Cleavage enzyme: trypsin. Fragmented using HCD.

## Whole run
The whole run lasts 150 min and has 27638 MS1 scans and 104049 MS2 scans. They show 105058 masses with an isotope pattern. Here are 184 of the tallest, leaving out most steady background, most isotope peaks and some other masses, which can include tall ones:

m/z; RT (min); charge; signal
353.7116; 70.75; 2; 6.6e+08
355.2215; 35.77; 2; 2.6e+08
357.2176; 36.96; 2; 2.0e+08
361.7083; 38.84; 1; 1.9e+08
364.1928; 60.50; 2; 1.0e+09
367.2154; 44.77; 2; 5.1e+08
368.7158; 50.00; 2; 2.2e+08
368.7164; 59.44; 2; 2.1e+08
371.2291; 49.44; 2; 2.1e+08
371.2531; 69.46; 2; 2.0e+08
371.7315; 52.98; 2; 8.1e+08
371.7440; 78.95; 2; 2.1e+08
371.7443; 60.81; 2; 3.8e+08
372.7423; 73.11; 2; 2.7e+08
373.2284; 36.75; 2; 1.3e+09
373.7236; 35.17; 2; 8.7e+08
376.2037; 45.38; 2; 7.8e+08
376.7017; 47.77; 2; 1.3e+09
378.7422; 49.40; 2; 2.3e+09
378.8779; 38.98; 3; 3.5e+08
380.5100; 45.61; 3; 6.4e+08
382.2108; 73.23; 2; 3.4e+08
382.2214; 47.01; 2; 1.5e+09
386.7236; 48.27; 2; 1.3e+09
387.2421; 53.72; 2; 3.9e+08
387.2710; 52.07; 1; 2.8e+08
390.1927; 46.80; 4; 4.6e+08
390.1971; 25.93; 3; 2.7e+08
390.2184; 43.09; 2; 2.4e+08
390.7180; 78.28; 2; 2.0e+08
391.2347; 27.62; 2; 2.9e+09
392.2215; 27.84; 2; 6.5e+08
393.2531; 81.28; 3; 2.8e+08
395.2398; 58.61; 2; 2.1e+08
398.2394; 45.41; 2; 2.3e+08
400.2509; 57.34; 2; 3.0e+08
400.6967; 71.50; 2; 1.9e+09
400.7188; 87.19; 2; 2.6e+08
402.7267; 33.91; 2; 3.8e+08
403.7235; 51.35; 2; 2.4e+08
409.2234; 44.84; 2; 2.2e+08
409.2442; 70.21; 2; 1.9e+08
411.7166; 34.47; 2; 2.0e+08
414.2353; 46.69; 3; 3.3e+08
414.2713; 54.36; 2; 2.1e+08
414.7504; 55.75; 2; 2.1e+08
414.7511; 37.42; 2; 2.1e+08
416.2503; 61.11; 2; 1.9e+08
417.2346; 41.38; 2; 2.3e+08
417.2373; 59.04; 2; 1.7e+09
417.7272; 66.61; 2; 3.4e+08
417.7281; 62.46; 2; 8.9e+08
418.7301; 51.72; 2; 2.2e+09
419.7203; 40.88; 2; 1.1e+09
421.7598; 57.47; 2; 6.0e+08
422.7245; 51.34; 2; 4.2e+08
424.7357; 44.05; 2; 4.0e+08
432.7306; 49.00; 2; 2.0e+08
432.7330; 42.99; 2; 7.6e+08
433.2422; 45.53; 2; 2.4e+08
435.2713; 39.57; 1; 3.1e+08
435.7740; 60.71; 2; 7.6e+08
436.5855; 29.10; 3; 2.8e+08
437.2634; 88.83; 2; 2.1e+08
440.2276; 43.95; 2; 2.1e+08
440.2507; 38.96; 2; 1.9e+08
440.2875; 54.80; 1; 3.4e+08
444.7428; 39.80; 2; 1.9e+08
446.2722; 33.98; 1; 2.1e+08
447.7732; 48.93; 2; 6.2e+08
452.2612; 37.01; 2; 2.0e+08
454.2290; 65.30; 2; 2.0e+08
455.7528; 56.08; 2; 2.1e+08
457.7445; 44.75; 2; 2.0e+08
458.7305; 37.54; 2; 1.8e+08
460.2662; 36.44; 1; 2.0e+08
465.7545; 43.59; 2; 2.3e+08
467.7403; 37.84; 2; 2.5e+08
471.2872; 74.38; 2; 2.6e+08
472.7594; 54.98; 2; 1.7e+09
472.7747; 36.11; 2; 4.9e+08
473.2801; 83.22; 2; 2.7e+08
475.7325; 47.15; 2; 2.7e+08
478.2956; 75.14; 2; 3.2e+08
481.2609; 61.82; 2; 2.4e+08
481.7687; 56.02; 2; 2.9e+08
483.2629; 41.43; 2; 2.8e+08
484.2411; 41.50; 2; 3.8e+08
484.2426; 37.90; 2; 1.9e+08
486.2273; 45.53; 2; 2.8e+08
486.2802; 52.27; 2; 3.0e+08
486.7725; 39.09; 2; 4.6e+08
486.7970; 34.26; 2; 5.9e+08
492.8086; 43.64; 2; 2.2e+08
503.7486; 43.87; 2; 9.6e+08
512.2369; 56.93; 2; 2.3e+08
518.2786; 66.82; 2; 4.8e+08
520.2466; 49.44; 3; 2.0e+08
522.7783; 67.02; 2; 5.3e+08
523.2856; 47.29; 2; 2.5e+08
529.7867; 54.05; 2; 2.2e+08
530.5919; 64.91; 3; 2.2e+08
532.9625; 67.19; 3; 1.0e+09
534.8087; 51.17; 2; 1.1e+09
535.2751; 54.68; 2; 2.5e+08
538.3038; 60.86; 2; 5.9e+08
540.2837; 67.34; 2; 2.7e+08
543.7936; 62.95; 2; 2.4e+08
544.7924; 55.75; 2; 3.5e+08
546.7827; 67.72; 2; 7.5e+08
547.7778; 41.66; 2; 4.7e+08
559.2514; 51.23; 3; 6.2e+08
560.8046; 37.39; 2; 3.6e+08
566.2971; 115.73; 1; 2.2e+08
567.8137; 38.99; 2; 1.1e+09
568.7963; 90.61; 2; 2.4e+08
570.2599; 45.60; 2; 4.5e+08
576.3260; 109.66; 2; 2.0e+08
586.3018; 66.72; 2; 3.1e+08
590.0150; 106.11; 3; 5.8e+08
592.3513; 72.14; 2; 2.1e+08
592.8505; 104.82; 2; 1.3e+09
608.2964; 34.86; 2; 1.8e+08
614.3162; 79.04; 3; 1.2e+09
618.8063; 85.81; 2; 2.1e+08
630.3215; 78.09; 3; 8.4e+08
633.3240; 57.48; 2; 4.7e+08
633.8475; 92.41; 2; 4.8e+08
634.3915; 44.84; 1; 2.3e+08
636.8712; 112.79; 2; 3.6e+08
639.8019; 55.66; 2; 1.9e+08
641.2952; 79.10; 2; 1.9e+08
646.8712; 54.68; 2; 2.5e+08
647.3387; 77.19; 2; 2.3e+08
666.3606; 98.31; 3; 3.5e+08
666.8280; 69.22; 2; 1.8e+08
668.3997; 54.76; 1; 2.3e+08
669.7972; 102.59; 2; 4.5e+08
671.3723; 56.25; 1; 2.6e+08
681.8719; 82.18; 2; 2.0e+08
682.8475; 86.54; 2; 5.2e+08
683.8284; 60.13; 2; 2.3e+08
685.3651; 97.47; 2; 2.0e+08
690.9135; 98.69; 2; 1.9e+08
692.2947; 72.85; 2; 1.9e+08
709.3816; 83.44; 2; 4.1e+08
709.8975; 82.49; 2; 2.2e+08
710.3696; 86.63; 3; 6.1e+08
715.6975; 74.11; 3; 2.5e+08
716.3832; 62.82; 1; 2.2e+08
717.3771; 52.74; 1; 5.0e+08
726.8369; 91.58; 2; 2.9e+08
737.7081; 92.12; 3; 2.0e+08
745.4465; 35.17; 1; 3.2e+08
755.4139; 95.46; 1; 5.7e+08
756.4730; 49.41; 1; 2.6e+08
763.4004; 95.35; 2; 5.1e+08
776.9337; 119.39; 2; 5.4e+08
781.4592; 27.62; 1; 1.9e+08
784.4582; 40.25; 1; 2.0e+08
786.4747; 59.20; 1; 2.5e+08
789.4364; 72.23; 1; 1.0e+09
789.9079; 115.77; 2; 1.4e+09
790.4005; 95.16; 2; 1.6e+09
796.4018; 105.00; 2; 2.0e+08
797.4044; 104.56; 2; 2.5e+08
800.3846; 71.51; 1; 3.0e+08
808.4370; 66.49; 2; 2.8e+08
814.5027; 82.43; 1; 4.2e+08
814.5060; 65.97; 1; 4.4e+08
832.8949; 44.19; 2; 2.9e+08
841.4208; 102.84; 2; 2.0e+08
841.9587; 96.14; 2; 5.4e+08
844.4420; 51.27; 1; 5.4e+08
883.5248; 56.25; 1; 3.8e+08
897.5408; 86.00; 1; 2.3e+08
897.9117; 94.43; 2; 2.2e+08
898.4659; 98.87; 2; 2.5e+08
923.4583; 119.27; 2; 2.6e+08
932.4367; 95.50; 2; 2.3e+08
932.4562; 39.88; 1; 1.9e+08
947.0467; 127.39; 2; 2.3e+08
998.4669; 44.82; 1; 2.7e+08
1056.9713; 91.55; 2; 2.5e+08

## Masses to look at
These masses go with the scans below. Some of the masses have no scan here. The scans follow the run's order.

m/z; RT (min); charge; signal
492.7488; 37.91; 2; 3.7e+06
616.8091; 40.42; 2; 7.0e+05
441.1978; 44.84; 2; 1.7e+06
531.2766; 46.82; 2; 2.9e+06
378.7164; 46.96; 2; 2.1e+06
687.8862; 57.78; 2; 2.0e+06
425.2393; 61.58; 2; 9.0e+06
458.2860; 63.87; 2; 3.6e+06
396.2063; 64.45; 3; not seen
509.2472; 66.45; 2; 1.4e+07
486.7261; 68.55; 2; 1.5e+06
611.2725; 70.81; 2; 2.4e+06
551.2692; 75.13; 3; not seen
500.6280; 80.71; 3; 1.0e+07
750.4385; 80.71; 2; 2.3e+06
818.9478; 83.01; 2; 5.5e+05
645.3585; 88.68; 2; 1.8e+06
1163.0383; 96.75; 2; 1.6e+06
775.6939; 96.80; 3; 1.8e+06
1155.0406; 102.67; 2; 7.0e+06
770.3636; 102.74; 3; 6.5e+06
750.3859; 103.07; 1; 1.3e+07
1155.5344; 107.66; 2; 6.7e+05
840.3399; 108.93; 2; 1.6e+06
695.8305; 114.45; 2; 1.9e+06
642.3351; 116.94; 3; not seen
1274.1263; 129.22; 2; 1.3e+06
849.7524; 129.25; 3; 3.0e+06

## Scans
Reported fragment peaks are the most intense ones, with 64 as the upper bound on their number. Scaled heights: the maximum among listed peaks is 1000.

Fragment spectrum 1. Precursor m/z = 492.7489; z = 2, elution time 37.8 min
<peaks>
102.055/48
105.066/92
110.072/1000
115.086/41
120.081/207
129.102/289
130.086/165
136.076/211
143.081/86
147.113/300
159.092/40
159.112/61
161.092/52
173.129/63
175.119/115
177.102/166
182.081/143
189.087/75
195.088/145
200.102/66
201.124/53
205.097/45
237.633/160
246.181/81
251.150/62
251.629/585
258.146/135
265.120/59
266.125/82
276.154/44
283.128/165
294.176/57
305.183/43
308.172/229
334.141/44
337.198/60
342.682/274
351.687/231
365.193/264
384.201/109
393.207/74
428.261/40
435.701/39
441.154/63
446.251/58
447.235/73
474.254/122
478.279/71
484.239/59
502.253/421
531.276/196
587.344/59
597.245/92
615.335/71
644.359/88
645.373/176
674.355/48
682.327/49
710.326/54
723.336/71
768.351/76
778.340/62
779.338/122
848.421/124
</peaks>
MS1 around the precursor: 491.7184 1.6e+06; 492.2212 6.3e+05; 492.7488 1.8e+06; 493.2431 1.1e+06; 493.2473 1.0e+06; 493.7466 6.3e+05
Ion assignments: 110.07 H immonium, 136.08 Y immonium, 161.09 int(ST-CO), 173.13 int(LS-CO), 182.08 y1, 189.09 int(ST), 195.09 b2, 201.12 int(LS), 251.15 int(HL), 251.63 b5²⁺, 265.12 y2-H2O, 266.13 b3, 283.13 y2, 308.17 b6²⁺, 337.20 a4, 342.68 b7-H2O²⁺, 351.69 b7²⁺, 365.19 b4, 393.21 b8-H2O²⁺, 474.25 a5, 484.24 precursor-NH3²⁺, 502.25 b5, 587.34 a6, 615.34 b6
Interpretation: HGAVHLSTY
Probability correct: 0.99

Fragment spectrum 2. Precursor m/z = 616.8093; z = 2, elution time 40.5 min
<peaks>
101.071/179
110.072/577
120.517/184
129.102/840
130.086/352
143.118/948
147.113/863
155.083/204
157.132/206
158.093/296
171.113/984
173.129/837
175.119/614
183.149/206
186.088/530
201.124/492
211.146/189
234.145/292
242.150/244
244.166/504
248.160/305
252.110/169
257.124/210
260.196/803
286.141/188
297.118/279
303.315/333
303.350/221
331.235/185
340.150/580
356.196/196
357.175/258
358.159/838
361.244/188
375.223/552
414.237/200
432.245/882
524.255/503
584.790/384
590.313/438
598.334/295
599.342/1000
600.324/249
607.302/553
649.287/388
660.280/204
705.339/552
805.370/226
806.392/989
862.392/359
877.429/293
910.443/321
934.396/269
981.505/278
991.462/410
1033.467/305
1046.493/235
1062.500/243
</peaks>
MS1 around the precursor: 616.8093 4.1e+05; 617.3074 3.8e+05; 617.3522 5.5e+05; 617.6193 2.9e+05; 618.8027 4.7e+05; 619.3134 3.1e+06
Ion assignments: 129.10 y1-H2O, 130.09 y1-NH3, 143.12 a2, 147.11 y1, 171.11 b2, 234.15 y2, 242.15 b3, 257.12 int(ANA), 286.14 int(PTS), 356.20 b4, 357.18 int(SAPT), 414.24 y4-H2O, 432.25 y4, 590.31 y6, 705.34 y7, 806.39 y8, 877.43 y9, 991.46 y10, 1062.50 y11
Interpretation: GLANATDSAPTSK
Probability correct: 0.99

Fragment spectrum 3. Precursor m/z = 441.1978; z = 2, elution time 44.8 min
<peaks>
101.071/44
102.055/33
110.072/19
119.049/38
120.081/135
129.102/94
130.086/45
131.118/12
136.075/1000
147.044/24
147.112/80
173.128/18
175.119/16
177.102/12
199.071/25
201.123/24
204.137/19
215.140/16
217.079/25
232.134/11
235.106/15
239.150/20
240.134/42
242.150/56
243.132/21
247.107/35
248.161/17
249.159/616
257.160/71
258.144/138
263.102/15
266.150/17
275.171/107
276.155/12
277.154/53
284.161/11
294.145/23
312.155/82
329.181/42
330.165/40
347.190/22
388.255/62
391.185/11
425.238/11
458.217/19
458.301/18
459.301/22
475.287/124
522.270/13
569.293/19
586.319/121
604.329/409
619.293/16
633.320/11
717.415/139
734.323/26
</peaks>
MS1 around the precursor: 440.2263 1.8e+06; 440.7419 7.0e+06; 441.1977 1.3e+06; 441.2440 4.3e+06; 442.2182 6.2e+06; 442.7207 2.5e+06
Ion assignments: 102.06 E immonium, 120.08 F immonium, 129.10 y1-H2O, 130.09 y1-NH3, 147.11 y1, 235.11 a2, 258.14 y2-H2O, 263.10 b2, 276.16 y2, 391.19 y3, 619.29 y5, 734.32 y6
Interpretation: FDVEDEK
Probability correct: 0.90

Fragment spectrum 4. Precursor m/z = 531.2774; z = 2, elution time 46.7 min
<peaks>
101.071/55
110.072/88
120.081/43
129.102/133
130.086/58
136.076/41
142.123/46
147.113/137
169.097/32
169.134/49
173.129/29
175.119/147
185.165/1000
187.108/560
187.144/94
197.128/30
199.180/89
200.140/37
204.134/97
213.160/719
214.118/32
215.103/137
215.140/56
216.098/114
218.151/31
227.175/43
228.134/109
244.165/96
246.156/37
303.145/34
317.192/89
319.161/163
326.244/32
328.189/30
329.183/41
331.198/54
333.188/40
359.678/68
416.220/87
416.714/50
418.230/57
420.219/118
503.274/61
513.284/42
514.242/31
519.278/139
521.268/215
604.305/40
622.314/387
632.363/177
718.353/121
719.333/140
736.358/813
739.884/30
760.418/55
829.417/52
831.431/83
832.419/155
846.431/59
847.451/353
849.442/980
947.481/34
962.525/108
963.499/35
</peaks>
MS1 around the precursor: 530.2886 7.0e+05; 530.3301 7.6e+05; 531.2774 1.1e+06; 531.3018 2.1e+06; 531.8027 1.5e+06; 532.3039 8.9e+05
Ion assignments: 101.07 Q immonium, 129.10 y1-H2O, 130.09 y1-NH3, 147.11 y1, 187.11 a2, 215.10 b2, 244.17 y2, 329.18 int(SQI), 331.20 y3, 418.23 y4, 519.28 y5, 632.36 y6, 760.42 y7, 847.45 y8
Interpretation: DVSQITSSPK
Probability correct: 0.99
Looks chimeric with: VLLNTTSSAR, 2+, precursor 531.30. Ions: 175.12 y1, 213.16 b2, 246.16 y2, 326.24 b3, 333.19 y3, 420.22 y4, 521.27 y5, 622.31 y6, 736.36 y7, 849.44 y8, 962.53 y9

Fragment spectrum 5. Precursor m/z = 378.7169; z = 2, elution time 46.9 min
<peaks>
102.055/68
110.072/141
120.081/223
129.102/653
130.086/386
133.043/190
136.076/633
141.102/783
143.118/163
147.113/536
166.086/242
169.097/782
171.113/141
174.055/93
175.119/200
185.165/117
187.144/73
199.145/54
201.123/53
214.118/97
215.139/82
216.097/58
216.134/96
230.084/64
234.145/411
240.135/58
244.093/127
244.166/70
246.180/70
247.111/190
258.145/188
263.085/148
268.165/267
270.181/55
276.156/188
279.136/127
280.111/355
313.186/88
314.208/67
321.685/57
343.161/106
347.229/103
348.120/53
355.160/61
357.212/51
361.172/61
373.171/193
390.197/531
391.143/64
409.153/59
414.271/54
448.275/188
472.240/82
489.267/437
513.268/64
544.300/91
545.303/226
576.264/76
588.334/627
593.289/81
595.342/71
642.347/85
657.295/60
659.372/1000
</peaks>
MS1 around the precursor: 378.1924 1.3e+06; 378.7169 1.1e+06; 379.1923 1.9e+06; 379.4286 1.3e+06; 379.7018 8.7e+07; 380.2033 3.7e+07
Ion assignments: 102.06 E immonium, 129.10 y1-H2O, 130.09 y1-NH3, 141.10 a2, 143.12 int(AV-CO), 147.11 y1, 169.10 b2, 171.11 int(AV), 199.15 int(VV), 214.12 int(VN), 216.10 int(NE-CO), 244.09 int(NE), 258.15 y2-H2O, 268.17 b3, 270.18 int(AVV), 276.16 y2, 313.19 int(VVN), 343.16 int(VNE), 373.17 y3-NH3, 390.20 y3, 472.24 y4-NH3, 489.27 y4, 588.33 y5, 593.29 b6-NH3, 642.35 y6-NH3, 659.37 y6
Interpretation: PAVVNEK
Probability correct: 0.99

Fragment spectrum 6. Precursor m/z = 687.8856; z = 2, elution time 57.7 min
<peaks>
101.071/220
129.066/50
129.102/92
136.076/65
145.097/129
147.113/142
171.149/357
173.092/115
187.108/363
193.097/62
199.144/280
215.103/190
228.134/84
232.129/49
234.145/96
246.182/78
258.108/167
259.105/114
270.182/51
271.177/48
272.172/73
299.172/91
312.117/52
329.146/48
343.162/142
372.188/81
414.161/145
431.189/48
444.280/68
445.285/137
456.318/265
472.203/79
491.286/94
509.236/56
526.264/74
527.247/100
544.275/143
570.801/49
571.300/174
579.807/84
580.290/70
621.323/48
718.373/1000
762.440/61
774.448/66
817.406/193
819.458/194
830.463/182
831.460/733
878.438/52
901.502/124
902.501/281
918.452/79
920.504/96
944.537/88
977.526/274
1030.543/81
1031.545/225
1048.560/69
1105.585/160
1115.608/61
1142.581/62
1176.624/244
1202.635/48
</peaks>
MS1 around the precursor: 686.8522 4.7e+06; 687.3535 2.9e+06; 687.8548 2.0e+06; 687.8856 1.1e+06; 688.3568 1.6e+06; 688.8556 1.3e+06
Ion assignments: 129.10 y1-H2O, 147.11 y1, 171.15 a2, 199.14 b2, 228.13 int(VAG), 234.15 y2, 270.18 b3, 299.17 int(VAGA), 491.29 y5, 579.81 y14-H2O²⁺, 762.44 y8, 819.46 y9, 902.50 y10-H2O, 920.50 y10, 977.53 y11, 1031.55 y12-NH3, 1048.56 y12, 1105.59 y13, 1176.62 y14
Interpretation: VVAGAGTGGTISGISK
Probability correct: 0.99

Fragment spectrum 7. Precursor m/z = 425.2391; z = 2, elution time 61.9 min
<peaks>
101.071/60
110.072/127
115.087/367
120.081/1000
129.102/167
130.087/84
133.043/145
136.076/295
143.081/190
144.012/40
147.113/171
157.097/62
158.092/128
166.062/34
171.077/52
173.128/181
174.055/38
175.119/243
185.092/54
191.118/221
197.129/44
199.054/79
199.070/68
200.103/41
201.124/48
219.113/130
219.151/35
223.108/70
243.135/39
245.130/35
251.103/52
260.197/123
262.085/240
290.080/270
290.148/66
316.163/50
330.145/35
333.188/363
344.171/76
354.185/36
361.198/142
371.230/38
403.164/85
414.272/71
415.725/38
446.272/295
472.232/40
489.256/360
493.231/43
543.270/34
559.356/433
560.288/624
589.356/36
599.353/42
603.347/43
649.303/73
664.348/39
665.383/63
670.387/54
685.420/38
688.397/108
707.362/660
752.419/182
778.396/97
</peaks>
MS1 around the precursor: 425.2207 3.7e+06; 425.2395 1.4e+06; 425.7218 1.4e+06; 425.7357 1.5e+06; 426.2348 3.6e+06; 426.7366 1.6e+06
Ion assignments: 129.10 y1-H2O, 130.09 y1-NH3, 136.08 Y immonium, 147.11 y1, 157.10 a2, 185.09 b2, 260.20 y2, 330.15 b3-H2O, 371.23 y3-H2O, 665.38 y5, 752.42 y6
Interpretation: PSYIELK
Probability correct: 0.50
Competing matches: something else [0.50]

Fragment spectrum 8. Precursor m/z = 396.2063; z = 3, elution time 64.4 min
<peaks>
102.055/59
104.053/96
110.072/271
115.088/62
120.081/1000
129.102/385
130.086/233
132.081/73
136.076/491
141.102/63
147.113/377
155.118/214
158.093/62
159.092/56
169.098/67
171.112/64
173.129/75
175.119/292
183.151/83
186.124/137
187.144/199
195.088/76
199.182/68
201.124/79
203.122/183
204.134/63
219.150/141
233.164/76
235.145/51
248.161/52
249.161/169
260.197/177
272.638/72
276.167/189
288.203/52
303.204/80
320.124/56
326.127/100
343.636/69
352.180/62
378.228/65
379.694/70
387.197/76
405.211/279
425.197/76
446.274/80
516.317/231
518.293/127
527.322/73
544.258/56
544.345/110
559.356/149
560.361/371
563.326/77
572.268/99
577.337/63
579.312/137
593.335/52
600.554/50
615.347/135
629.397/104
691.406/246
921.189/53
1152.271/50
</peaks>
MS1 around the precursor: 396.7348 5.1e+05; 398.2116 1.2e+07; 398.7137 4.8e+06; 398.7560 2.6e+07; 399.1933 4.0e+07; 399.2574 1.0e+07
Ion assignments: 102.06 E immonium, 104.05 M immonium, 110.07 H immonium, 120.08 F immonium, 158.09 y1-NH3, 175.12 y1, 276.17 y2, 326.13 b3, 387.20 y3-H2O, 405.21 y3, 425.20 b4, 518.29 y4, 572.27 b5, 615.35 y5
Interpretation: MGHVFPLETR
Probability correct: 0.99

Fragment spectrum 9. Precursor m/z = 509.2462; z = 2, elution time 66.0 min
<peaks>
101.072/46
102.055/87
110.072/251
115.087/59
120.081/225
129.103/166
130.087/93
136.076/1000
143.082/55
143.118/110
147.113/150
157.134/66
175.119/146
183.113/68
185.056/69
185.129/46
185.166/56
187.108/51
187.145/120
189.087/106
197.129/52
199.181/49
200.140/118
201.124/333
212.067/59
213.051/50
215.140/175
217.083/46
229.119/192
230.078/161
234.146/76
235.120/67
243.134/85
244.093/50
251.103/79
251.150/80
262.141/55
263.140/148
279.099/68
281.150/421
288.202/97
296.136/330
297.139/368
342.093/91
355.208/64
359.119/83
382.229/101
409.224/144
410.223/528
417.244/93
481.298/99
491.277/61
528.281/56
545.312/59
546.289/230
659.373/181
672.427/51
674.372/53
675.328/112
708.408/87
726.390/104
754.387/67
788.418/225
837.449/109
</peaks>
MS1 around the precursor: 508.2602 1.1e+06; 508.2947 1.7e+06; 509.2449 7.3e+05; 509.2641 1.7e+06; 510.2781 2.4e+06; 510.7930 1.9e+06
Ion assignments: 102.06 E immonium, 175.12 y1, 212.07 b2-H2O, 213.05 b2-NH3, 230.08 b2, 288.20 y2, 342.09 b3-NH3, 359.12 b3, 417.24 y3, 528.28 y4-H2O, 546.29 y4, 659.37 y5, 788.42 y6
Interpretation: DNELEELR
Probability correct: 0.99

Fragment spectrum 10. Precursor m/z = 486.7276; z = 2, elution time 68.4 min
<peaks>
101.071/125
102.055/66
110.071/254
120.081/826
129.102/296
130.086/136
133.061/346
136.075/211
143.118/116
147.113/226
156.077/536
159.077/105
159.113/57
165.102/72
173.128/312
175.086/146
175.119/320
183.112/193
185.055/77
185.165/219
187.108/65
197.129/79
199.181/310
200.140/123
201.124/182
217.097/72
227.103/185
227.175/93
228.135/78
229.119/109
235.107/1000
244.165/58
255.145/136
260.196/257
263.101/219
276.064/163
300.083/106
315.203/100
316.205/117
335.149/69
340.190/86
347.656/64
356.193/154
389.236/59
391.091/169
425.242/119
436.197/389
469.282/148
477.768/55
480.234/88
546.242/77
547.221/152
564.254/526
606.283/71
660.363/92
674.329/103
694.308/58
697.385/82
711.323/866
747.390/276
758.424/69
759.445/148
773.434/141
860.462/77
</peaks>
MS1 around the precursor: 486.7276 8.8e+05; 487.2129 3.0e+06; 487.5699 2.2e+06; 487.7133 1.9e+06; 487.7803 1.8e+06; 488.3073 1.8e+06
Ion assignments: 110.07 H immonium, 156.08 y1, 255.15 y2, 276.06 b2, 340.19 y6-H2O²⁺, 356.19 y3, 391.09 b3, 469.28 y4, 697.39 y6
Interpretation: DC[+57.0215]DIITVH
Probability correct: 0.90

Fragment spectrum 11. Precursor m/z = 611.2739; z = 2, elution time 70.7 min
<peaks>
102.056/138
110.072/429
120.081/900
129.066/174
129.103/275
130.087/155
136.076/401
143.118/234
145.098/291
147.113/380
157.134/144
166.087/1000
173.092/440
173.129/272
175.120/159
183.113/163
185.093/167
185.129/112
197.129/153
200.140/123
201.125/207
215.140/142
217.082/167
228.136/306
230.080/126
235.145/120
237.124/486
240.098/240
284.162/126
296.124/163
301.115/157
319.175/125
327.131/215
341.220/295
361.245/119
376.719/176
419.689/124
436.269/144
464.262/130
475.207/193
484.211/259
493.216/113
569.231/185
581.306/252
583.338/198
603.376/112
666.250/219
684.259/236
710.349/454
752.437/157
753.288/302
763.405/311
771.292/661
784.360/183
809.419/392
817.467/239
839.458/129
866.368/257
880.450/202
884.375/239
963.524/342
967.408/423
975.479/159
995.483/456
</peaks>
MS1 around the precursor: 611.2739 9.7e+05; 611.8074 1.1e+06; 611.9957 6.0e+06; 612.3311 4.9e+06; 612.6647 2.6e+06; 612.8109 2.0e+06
Ion assignments: 102.06 a1, 110.07 H immonium, 120.08 F immonium, 166.09 y1, 217.08 b2, 237.12 y2, 484.21 b10-H2O²⁺, 493.22 b10²⁺, 569.23 b6, 666.25 b7-H2O, 684.26 b7, 771.29 b8, 866.37 b9-H2O, 884.38 b9, 967.41 b10-H2O
Interpretation: ESHSGADSLTAF
Probability correct: 0.99

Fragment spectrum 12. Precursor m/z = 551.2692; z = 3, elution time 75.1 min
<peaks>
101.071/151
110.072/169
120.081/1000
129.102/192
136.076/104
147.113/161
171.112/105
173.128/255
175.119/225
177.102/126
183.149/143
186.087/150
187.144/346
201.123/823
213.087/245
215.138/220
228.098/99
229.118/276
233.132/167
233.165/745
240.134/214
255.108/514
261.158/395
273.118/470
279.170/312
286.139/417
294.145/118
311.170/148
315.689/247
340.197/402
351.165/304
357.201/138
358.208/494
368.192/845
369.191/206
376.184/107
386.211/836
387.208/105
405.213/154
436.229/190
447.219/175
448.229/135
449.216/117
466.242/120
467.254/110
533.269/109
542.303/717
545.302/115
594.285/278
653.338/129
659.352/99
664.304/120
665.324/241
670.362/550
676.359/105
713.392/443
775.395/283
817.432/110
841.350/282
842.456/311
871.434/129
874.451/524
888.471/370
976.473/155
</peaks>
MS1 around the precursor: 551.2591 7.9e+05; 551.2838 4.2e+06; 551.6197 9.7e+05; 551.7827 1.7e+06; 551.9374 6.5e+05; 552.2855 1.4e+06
Ion assignments: -
Interpretation: no peptide assigned

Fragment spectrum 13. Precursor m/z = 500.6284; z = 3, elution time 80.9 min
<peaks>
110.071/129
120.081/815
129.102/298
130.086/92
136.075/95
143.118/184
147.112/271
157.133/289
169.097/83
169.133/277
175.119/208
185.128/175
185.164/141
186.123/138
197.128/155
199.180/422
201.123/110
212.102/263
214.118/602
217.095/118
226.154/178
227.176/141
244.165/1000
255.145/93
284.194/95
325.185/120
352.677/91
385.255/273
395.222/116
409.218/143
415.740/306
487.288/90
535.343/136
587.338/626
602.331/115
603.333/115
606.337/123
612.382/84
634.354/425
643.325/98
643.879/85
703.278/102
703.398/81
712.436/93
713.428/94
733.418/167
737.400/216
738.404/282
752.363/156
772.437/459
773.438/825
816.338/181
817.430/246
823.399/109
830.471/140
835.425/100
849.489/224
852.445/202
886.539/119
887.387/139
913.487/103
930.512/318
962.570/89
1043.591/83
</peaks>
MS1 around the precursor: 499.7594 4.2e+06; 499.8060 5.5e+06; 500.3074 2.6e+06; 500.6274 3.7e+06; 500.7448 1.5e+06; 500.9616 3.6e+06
Ion assignments: 110.07 H immonium, 129.10 y1-H2O, 130.09 y1-NH3, 147.11 y1, 186.12 a3, 214.12 b3, 226.15 y2-H2O, 244.17 y2, 325.19 int(LPN), 587.34 y10²⁺, 634.35 b7-NH3, 643.88 y11²⁺, 712.44 y6, 849.49 y7, 962.57 y8
Interpretation: GGVLPNIHQNLLPK
Probability correct: 0.99

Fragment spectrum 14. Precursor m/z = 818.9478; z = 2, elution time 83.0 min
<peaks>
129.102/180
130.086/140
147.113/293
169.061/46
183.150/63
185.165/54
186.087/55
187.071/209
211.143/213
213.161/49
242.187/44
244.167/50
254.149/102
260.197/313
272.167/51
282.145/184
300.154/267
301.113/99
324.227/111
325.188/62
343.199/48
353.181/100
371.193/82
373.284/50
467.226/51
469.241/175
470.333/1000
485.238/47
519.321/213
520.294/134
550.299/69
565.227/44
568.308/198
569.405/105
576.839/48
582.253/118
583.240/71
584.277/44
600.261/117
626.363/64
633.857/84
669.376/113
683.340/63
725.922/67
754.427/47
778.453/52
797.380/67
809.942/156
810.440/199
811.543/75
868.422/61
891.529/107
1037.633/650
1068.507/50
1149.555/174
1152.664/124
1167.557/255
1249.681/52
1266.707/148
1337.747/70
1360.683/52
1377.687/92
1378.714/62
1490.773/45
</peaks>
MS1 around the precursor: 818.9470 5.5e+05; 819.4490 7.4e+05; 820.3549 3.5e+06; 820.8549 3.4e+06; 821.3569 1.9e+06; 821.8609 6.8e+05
Ion assignments: 129.10 y1-H2O, 130.09 y1-NH3, 147.11 y1, 169.06 b2-H2O, 183.15 int(PL-CO), 186.09 int(AN), 187.07 b2, 211.14 int(PL), 242.19 y2-H2O, 260.20 y2, 282.15 b3-H2O, 300.15 b3, 301.11 int(AND), 324.23 int(PLI), 343.20 a4, 353.18 b4-H2O, 371.19 b4, 373.28 y3, 467.23 b5-H2O, 469.24 int(PENK), 470.33 y4, 485.24 b5, 519.32 y9²⁺, 568.31 int(PENKV), 569.41 y5, 576.84 y10²⁺, 582.25 b6-H2O, 583.24 b6-NH3, 584.28 b11²⁺, 600.26 b6, 633.86 y11²⁺, 669.38 y12²⁺, 725.92 y13²⁺, 754.43 y14²⁺, 809.94 precursor-H2O²⁺, 810.44 precursor-NH3²⁺, 811.54 y7, 1037.63 y9, 1068.51 b10, 1149.56 b11-H2O, 1152.66 y10, 1167.56 b11, 1249.68 y11-NH3, 1266.71 y11, 1337.75 y12, 1360.68 b13-NH3, 1377.69 b13, 1490.77 b14
Interpretation: EGLANDPENKVPLIK
Probability correct: 0.99

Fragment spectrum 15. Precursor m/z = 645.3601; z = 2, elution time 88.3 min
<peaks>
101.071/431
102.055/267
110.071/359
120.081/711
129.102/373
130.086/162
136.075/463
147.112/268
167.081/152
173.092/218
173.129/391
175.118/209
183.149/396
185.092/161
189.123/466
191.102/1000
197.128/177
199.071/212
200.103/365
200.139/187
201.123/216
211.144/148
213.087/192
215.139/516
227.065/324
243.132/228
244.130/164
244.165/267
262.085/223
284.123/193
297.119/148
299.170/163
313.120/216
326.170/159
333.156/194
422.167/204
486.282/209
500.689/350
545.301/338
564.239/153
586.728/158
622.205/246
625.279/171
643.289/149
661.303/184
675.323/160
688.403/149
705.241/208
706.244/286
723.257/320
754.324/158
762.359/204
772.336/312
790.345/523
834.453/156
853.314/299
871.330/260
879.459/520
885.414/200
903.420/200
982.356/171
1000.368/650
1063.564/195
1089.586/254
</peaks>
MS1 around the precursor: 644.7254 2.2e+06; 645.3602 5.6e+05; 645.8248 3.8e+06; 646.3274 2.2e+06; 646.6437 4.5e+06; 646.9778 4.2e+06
Ion assignments: 102.06 E immonium, 136.08 Y immonium, 173.13 a2, 175.12 y1, 201.12 b2, 545.30 y9²⁺, 879.46 y7, 1089.59 y9
Interpretation: TVPIEYDVVVR
Probability correct: 0.90

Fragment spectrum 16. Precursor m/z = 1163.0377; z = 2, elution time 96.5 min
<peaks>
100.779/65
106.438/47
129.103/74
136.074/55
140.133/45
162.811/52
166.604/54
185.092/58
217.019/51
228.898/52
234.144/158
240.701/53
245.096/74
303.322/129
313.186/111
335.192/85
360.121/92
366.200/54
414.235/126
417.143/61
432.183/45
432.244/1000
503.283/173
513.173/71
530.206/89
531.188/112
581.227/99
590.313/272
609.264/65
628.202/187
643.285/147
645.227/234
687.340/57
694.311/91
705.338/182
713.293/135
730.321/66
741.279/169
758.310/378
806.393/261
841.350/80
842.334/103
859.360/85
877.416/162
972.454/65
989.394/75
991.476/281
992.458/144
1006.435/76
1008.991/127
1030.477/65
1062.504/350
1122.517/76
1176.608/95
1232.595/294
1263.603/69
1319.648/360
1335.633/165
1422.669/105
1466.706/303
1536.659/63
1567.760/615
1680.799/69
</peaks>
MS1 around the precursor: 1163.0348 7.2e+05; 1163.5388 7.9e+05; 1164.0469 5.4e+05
Against scan 2, this peptide measures about 1092.46 Da heavier. Recurring here: scan 2's y2, y4, y6, y7, y8, y9, y10 and y11.
Ion assignments: 129.10 y1-H2O, 185.09 a2, 234.14 y2, 245.10 int(PM[+15.9949]), 335.19 y3, 360.12 b3, 414.24 y4-H2O, 417.14 b4, 432.24 y4, 503.28 y5, 513.17 b5-H2O, 530.21 int(PM[+15.9949]GNN), 531.19 b5, 581.23 b6-CH4SO, 590.31 y6, 628.20 b6-NH3, 643.29 int(PM[+15.9949]GNNI), 645.23 b6, 687.34 y7-H2O, 694.31 b7-CH4SO, 705.34 y7, 730.32 a7, 741.28 b7-NH3, 758.31 b7, 806.39 y8, 841.35 b8-H2O, 842.33 b8-NH3, 859.36 b8, 877.42 y9, 989.39 b9-NH3, 991.48 y10, 1006.44 b9, 1062.50 y11, 1232.60 y13, 1319.65 y14, 1466.71 y15, 1567.76 y16
Interpretation: DPM[+15.9949]GNNITFSGLANATDSAPTSK
Probability correct: 0.99

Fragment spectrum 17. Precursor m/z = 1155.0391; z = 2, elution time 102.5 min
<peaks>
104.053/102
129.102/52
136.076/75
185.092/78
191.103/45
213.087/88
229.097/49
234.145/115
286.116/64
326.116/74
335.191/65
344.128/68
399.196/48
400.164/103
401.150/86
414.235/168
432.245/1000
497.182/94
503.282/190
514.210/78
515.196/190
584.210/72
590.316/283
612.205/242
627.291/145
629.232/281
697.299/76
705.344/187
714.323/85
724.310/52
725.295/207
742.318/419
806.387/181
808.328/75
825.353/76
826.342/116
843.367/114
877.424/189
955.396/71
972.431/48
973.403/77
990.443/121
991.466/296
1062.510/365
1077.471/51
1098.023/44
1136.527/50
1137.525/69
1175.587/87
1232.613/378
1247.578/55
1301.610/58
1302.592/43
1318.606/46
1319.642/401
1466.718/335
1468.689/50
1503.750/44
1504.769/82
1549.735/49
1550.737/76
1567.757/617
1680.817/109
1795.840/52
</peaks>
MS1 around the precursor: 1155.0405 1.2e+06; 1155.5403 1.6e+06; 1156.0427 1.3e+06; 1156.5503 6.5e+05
Against scan 16, this peptide measures about 16.00 Da lighter. Shared peaks include scan 16's y8, y9, y10, y11, y13, y14, y15 and y16. Moved by the same mass: scan 16's b3 to 344.13, b4 to 401.15, b5 to 515.20, b6 to 629.23, b7 to 742.32.
Ion assignments: 104.05 M immonium, 129.10 y1-H2O, 185.09 a2, 213.09 b2, 234.15 y2, 286.12 int(GNN), 326.12 b3-H2O, 335.19 y3, 344.13 b3, 399.20 int(GNNI), 400.16 int(PMGN), 401.15 b4, 414.24 y4-H2O, 432.25 y4, 497.18 b5-H2O, 503.28 y5, 514.21 int(PMGNN), 515.20 b5, 590.32 y6, 612.21 b6-NH3, 627.29 int(PMGNNI), 629.23 b6, 705.34 y7, 714.32 a7, 724.31 b7-H2O, 725.30 b7-NH3, 742.32 b7, 806.39 y8, 825.35 b8-H2O, 826.34 b8-NH3, 843.37 b8, 877.42 y9, 972.43 b9-H2O, 973.40 b9-NH3, 990.44 b9, 991.47 y10, 1062.51 y11, 1077.47 b10, 1175.59 y12, 1232.61 y13, 1247.58 b12, 1318.61 b13, 1319.64 y14, 1466.72 y15, 1549.74 y16-H2O, 1550.74 y16-NH3, 1567.76 y16, 1680.82 y17
Interpretation: DPMGNNITFSGLANATDSAPTSK
Probability correct: 0.99

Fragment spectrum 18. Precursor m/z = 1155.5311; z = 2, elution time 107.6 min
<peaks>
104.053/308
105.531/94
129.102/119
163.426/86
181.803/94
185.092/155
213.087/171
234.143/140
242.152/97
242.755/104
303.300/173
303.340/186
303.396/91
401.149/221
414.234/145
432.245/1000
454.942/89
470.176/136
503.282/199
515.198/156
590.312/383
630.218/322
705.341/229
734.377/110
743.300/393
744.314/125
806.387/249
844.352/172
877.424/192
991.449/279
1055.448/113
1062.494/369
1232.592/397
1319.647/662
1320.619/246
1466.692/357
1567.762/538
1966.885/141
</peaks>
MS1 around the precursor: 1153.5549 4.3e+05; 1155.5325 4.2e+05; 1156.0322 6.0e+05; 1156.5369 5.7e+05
Against scan 17, this peptide measures about 0.98 Da heavier. Recurring here: that scan's y7, y8, y9, y11, y13, y14, y15 and y16. Shifted by that mass: scan 17's b6 to 630.22, b7 to 743.30, b8 to 844.35.
Ion assignments: 104.05 M immonium, 129.10 y1-H2O, 185.09 a2, 213.09 b2, 234.14 y2, 242.15 int(GLA), 401.15 b4, 414.23 y4-H2O, 432.25 y4, 503.28 y5, 515.20 b5, 590.31 y6, 630.22 b6, 705.34 y7, 743.30 b7, 806.39 y8, 844.35 b8, 877.42 y9, 1062.49 y11, 1232.59 y13, 1319.65 y14, 1466.69 y15, 1567.76 y16
Interpretation: DPMGNN[+0.9840]ITFSGLANATDSAPTSK
Probability correct: 0.75
Competing matches: DPMGN[+0.9840]NITFSGLANATDSAPTSK [0.25]
The fragments leave the site open.

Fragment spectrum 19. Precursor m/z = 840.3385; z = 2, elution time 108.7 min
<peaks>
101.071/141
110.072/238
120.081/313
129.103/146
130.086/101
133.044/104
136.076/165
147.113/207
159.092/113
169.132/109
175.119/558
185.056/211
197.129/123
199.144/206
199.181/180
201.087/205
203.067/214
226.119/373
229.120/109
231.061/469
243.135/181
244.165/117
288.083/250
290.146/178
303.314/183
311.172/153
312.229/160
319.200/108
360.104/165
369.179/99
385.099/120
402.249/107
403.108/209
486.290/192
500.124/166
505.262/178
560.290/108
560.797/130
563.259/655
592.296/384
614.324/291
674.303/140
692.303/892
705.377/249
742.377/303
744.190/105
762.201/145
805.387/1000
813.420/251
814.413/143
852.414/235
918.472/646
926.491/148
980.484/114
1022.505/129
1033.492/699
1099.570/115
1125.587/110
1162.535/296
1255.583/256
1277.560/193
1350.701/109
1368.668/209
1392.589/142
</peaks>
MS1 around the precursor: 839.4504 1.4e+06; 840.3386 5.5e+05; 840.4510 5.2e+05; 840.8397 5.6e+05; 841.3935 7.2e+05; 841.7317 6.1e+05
Ion assignments: 133.04 C(cam) immonium, 175.12 y1, 203.07 a2, 229.12 int(DL), 231.06 b2, 243.14 int(LE), 288.08 b3, 290.15 y2, 360.10 int(DDE), 385.10 b4-H2O, 403.11 b4, 500.12 b5-H2O, 563.26 y4, 674.30 y5-H2O, 692.30 y5, 744.19 b7-H2O, 762.20 b7, 805.39 y6, 918.47 y7, 1033.49 y8, 1162.54 y9, 1277.56 y10, 1392.59 y11
Interpretation: DDGDDEDLLEC[+57.0215]LDR
Probability correct: 0.99

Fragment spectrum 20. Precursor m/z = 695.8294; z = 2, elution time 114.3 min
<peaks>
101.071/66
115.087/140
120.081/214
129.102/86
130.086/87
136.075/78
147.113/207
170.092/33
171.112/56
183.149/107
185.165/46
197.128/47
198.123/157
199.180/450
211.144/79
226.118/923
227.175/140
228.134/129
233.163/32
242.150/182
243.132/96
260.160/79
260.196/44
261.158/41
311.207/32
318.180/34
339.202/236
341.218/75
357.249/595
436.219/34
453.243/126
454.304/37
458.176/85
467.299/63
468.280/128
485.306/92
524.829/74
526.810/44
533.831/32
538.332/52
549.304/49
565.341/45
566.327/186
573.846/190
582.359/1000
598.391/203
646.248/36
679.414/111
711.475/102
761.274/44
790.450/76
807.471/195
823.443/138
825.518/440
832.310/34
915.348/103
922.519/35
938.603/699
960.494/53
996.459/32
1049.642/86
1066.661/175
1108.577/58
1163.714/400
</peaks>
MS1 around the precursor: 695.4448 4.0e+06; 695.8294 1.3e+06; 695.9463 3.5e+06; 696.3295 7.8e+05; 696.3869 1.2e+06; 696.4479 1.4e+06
Ion assignments: 101.07 Q immonium, 242.15 y2-H2O, 243.13 y2-NH3, 260.16 y2, 341.22 y3-H2O, 646.25 b6, 761.27 b7, 832.31 b8, 915.35 b9-H2O
Interpretation: C[+57.0215]AADDLDATVVQL
Probability correct: 0.65
Competing matches: something else [0.35]

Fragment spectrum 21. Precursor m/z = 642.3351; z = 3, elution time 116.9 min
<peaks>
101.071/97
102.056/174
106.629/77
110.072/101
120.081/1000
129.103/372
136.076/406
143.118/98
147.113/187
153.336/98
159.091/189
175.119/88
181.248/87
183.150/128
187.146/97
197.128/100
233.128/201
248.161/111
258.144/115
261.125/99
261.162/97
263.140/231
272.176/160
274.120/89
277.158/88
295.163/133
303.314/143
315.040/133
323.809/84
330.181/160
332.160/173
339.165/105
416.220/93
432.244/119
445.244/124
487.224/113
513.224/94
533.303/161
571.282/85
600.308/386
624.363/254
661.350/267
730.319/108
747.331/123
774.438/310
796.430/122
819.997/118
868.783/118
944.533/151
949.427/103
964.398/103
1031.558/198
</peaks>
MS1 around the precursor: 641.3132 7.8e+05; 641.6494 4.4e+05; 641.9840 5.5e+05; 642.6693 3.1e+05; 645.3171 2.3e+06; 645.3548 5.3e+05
Ion assignments: 101.07 Q immonium, 102.06 E immonium, 120.08 F immonium, 129.10 y1-H2O, 136.08 Y immonium, 147.11 y1, 233.13 a2, 258.14 y5-H2O²⁺, 261.13 b2, 332.16 b3, 432.24 y4, 445.24 b4, 533.30 y5, 661.35 y6, 730.32 b7-NH3, 774.44 y7, 944.53 y9, 1031.56 y10
Interpretation: PYAIMNGFSGLIQTGEVK
Probability correct: 0.99

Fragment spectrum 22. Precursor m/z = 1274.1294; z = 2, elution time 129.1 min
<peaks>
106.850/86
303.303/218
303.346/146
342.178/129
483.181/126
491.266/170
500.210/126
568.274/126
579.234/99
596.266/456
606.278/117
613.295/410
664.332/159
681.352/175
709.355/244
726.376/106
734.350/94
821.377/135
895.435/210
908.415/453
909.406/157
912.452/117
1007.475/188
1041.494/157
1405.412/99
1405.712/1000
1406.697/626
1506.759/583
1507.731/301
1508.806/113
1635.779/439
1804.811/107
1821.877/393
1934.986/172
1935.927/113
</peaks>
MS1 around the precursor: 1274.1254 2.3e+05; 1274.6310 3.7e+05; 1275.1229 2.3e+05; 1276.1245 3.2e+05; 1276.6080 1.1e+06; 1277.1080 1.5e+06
Ion assignments: 342.18 int(NNL), 483.18 b5-NH3, 491.27 y4, 500.21 b5, 596.27 b6-NH3, 613.30 b6, 709.36 b7-NH3, 726.38 b7, 734.35 y7, 821.38 y8, 895.44 b8-NH3, 908.42 y9, 912.45 b8, 1007.48 y10, 1041.49 b9, 1405.71 y14, 1506.76 y15, 1635.78 y16, 1804.81 y17-NH3, 1821.88 y17, 1934.99 y18
Interpretation: DGVNNLLWETPSTLVSSGADAC[+57.0215]IK
Probability correct: 0.90

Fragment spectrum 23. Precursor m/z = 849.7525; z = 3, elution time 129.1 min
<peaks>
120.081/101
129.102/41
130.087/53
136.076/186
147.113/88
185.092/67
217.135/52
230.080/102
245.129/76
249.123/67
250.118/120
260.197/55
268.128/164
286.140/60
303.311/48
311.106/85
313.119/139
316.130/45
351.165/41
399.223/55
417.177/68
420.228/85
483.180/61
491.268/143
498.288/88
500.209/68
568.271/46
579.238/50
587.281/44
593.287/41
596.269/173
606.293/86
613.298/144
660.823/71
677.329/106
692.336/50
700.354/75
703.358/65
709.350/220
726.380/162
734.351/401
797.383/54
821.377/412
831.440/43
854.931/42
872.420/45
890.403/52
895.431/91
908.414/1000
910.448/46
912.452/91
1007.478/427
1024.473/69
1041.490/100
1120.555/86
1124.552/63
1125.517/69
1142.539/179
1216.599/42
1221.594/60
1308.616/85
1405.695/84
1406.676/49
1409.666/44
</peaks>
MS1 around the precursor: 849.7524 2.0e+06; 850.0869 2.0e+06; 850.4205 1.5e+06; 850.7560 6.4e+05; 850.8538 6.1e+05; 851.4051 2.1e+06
Same neutral mass as scan 22, in a different charge state and at about the same time. Shared peaks include scan 22's b8, b9, y4, y7, y8, y9, y10 and y14.
Ion assignments: 129.10 y1-H2O, 130.09 y1-NH3, 147.11 y1, 185.09 int(PS), 260.20 y2, 268.13 int(TPS-H2O), 286.14 int(TPS), 316.13 int(WE), 399.22 int(PSTL), 417.18 int(WET), 420.23 y3, 483.18 b5-NH3, 491.27 y4, 500.21 b5, 596.27 b6-NH3, 606.29 y5, 613.30 b6, 677.33 y6, 703.36 y14²⁺, 709.35 b7-NH3, 726.38 b7, 734.35 y7, 821.38 y8, 890.40 y9-H2O, 895.43 b8-NH3, 908.41 y9, 912.45 b8, 1007.48 y10, 1024.47 b9-NH3, 1041.49 b9, 1120.56 y11, 1124.55 b10-H2O, 1125.52 b10-NH3, 1142.54 b10, 1216.60 y23²⁺, 1221.59 y12, 1308.62 b12-H2O, 1405.70 y14, 1409.67 b13-H2O
Interpretation: DGVNNLLWETPSTLVSSGADAC[+57.0215]IK
Probability correct: 0.99

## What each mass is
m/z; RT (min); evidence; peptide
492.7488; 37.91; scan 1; HGAVHLSTY
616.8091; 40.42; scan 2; GLANATDSAPTSK
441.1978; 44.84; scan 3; FDVEDEK
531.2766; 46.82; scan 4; DVSQITSSPK
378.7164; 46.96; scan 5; PAVVNEK
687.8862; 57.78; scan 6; VVAGAGTGGTISGISK
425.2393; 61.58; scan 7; PSYIELK (uncertain)
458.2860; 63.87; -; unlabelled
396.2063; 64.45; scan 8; MGHVFPLETR
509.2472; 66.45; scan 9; DNELEELR
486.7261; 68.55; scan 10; DC[+57.0215]DIITVH
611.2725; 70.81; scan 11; ESHSGADSLTAF
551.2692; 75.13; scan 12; unlabelled
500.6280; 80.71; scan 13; GGVLPNIHQNLLPK
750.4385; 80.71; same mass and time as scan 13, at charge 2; GGVLPNIHQNLLPK
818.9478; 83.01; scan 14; EGLANDPENKVPLIK
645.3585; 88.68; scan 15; TVPIEYDVVVR
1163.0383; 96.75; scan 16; DPM[+15.9949]GNNITFSGLANATDSAPTSK
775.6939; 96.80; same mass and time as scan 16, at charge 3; DPM[+15.9949]GNNITFSGLANATDSAPTSK
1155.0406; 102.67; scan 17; DPMGNNITFSGLANATDSAPTSK
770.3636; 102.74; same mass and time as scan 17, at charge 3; DPMGNNITFSGLANATDSAPTSK
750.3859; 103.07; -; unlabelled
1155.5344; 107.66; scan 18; DPMGNN[+0.9840]ITFSGLANATDSAPTSK (site uncertain)
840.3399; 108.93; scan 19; DDGDDEDLLEC[+57.0215]LDR
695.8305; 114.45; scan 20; C[+57.0215]AADDLDATVVQL (uncertain)
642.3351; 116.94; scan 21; PYAIMNGFSGLIQTGEVK
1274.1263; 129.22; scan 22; DGVNNLLWETPSTLVSSGADAC[+57.0215]IK
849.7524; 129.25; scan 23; DGVNNLLWETPSTLVSSGADAC[+57.0215]IK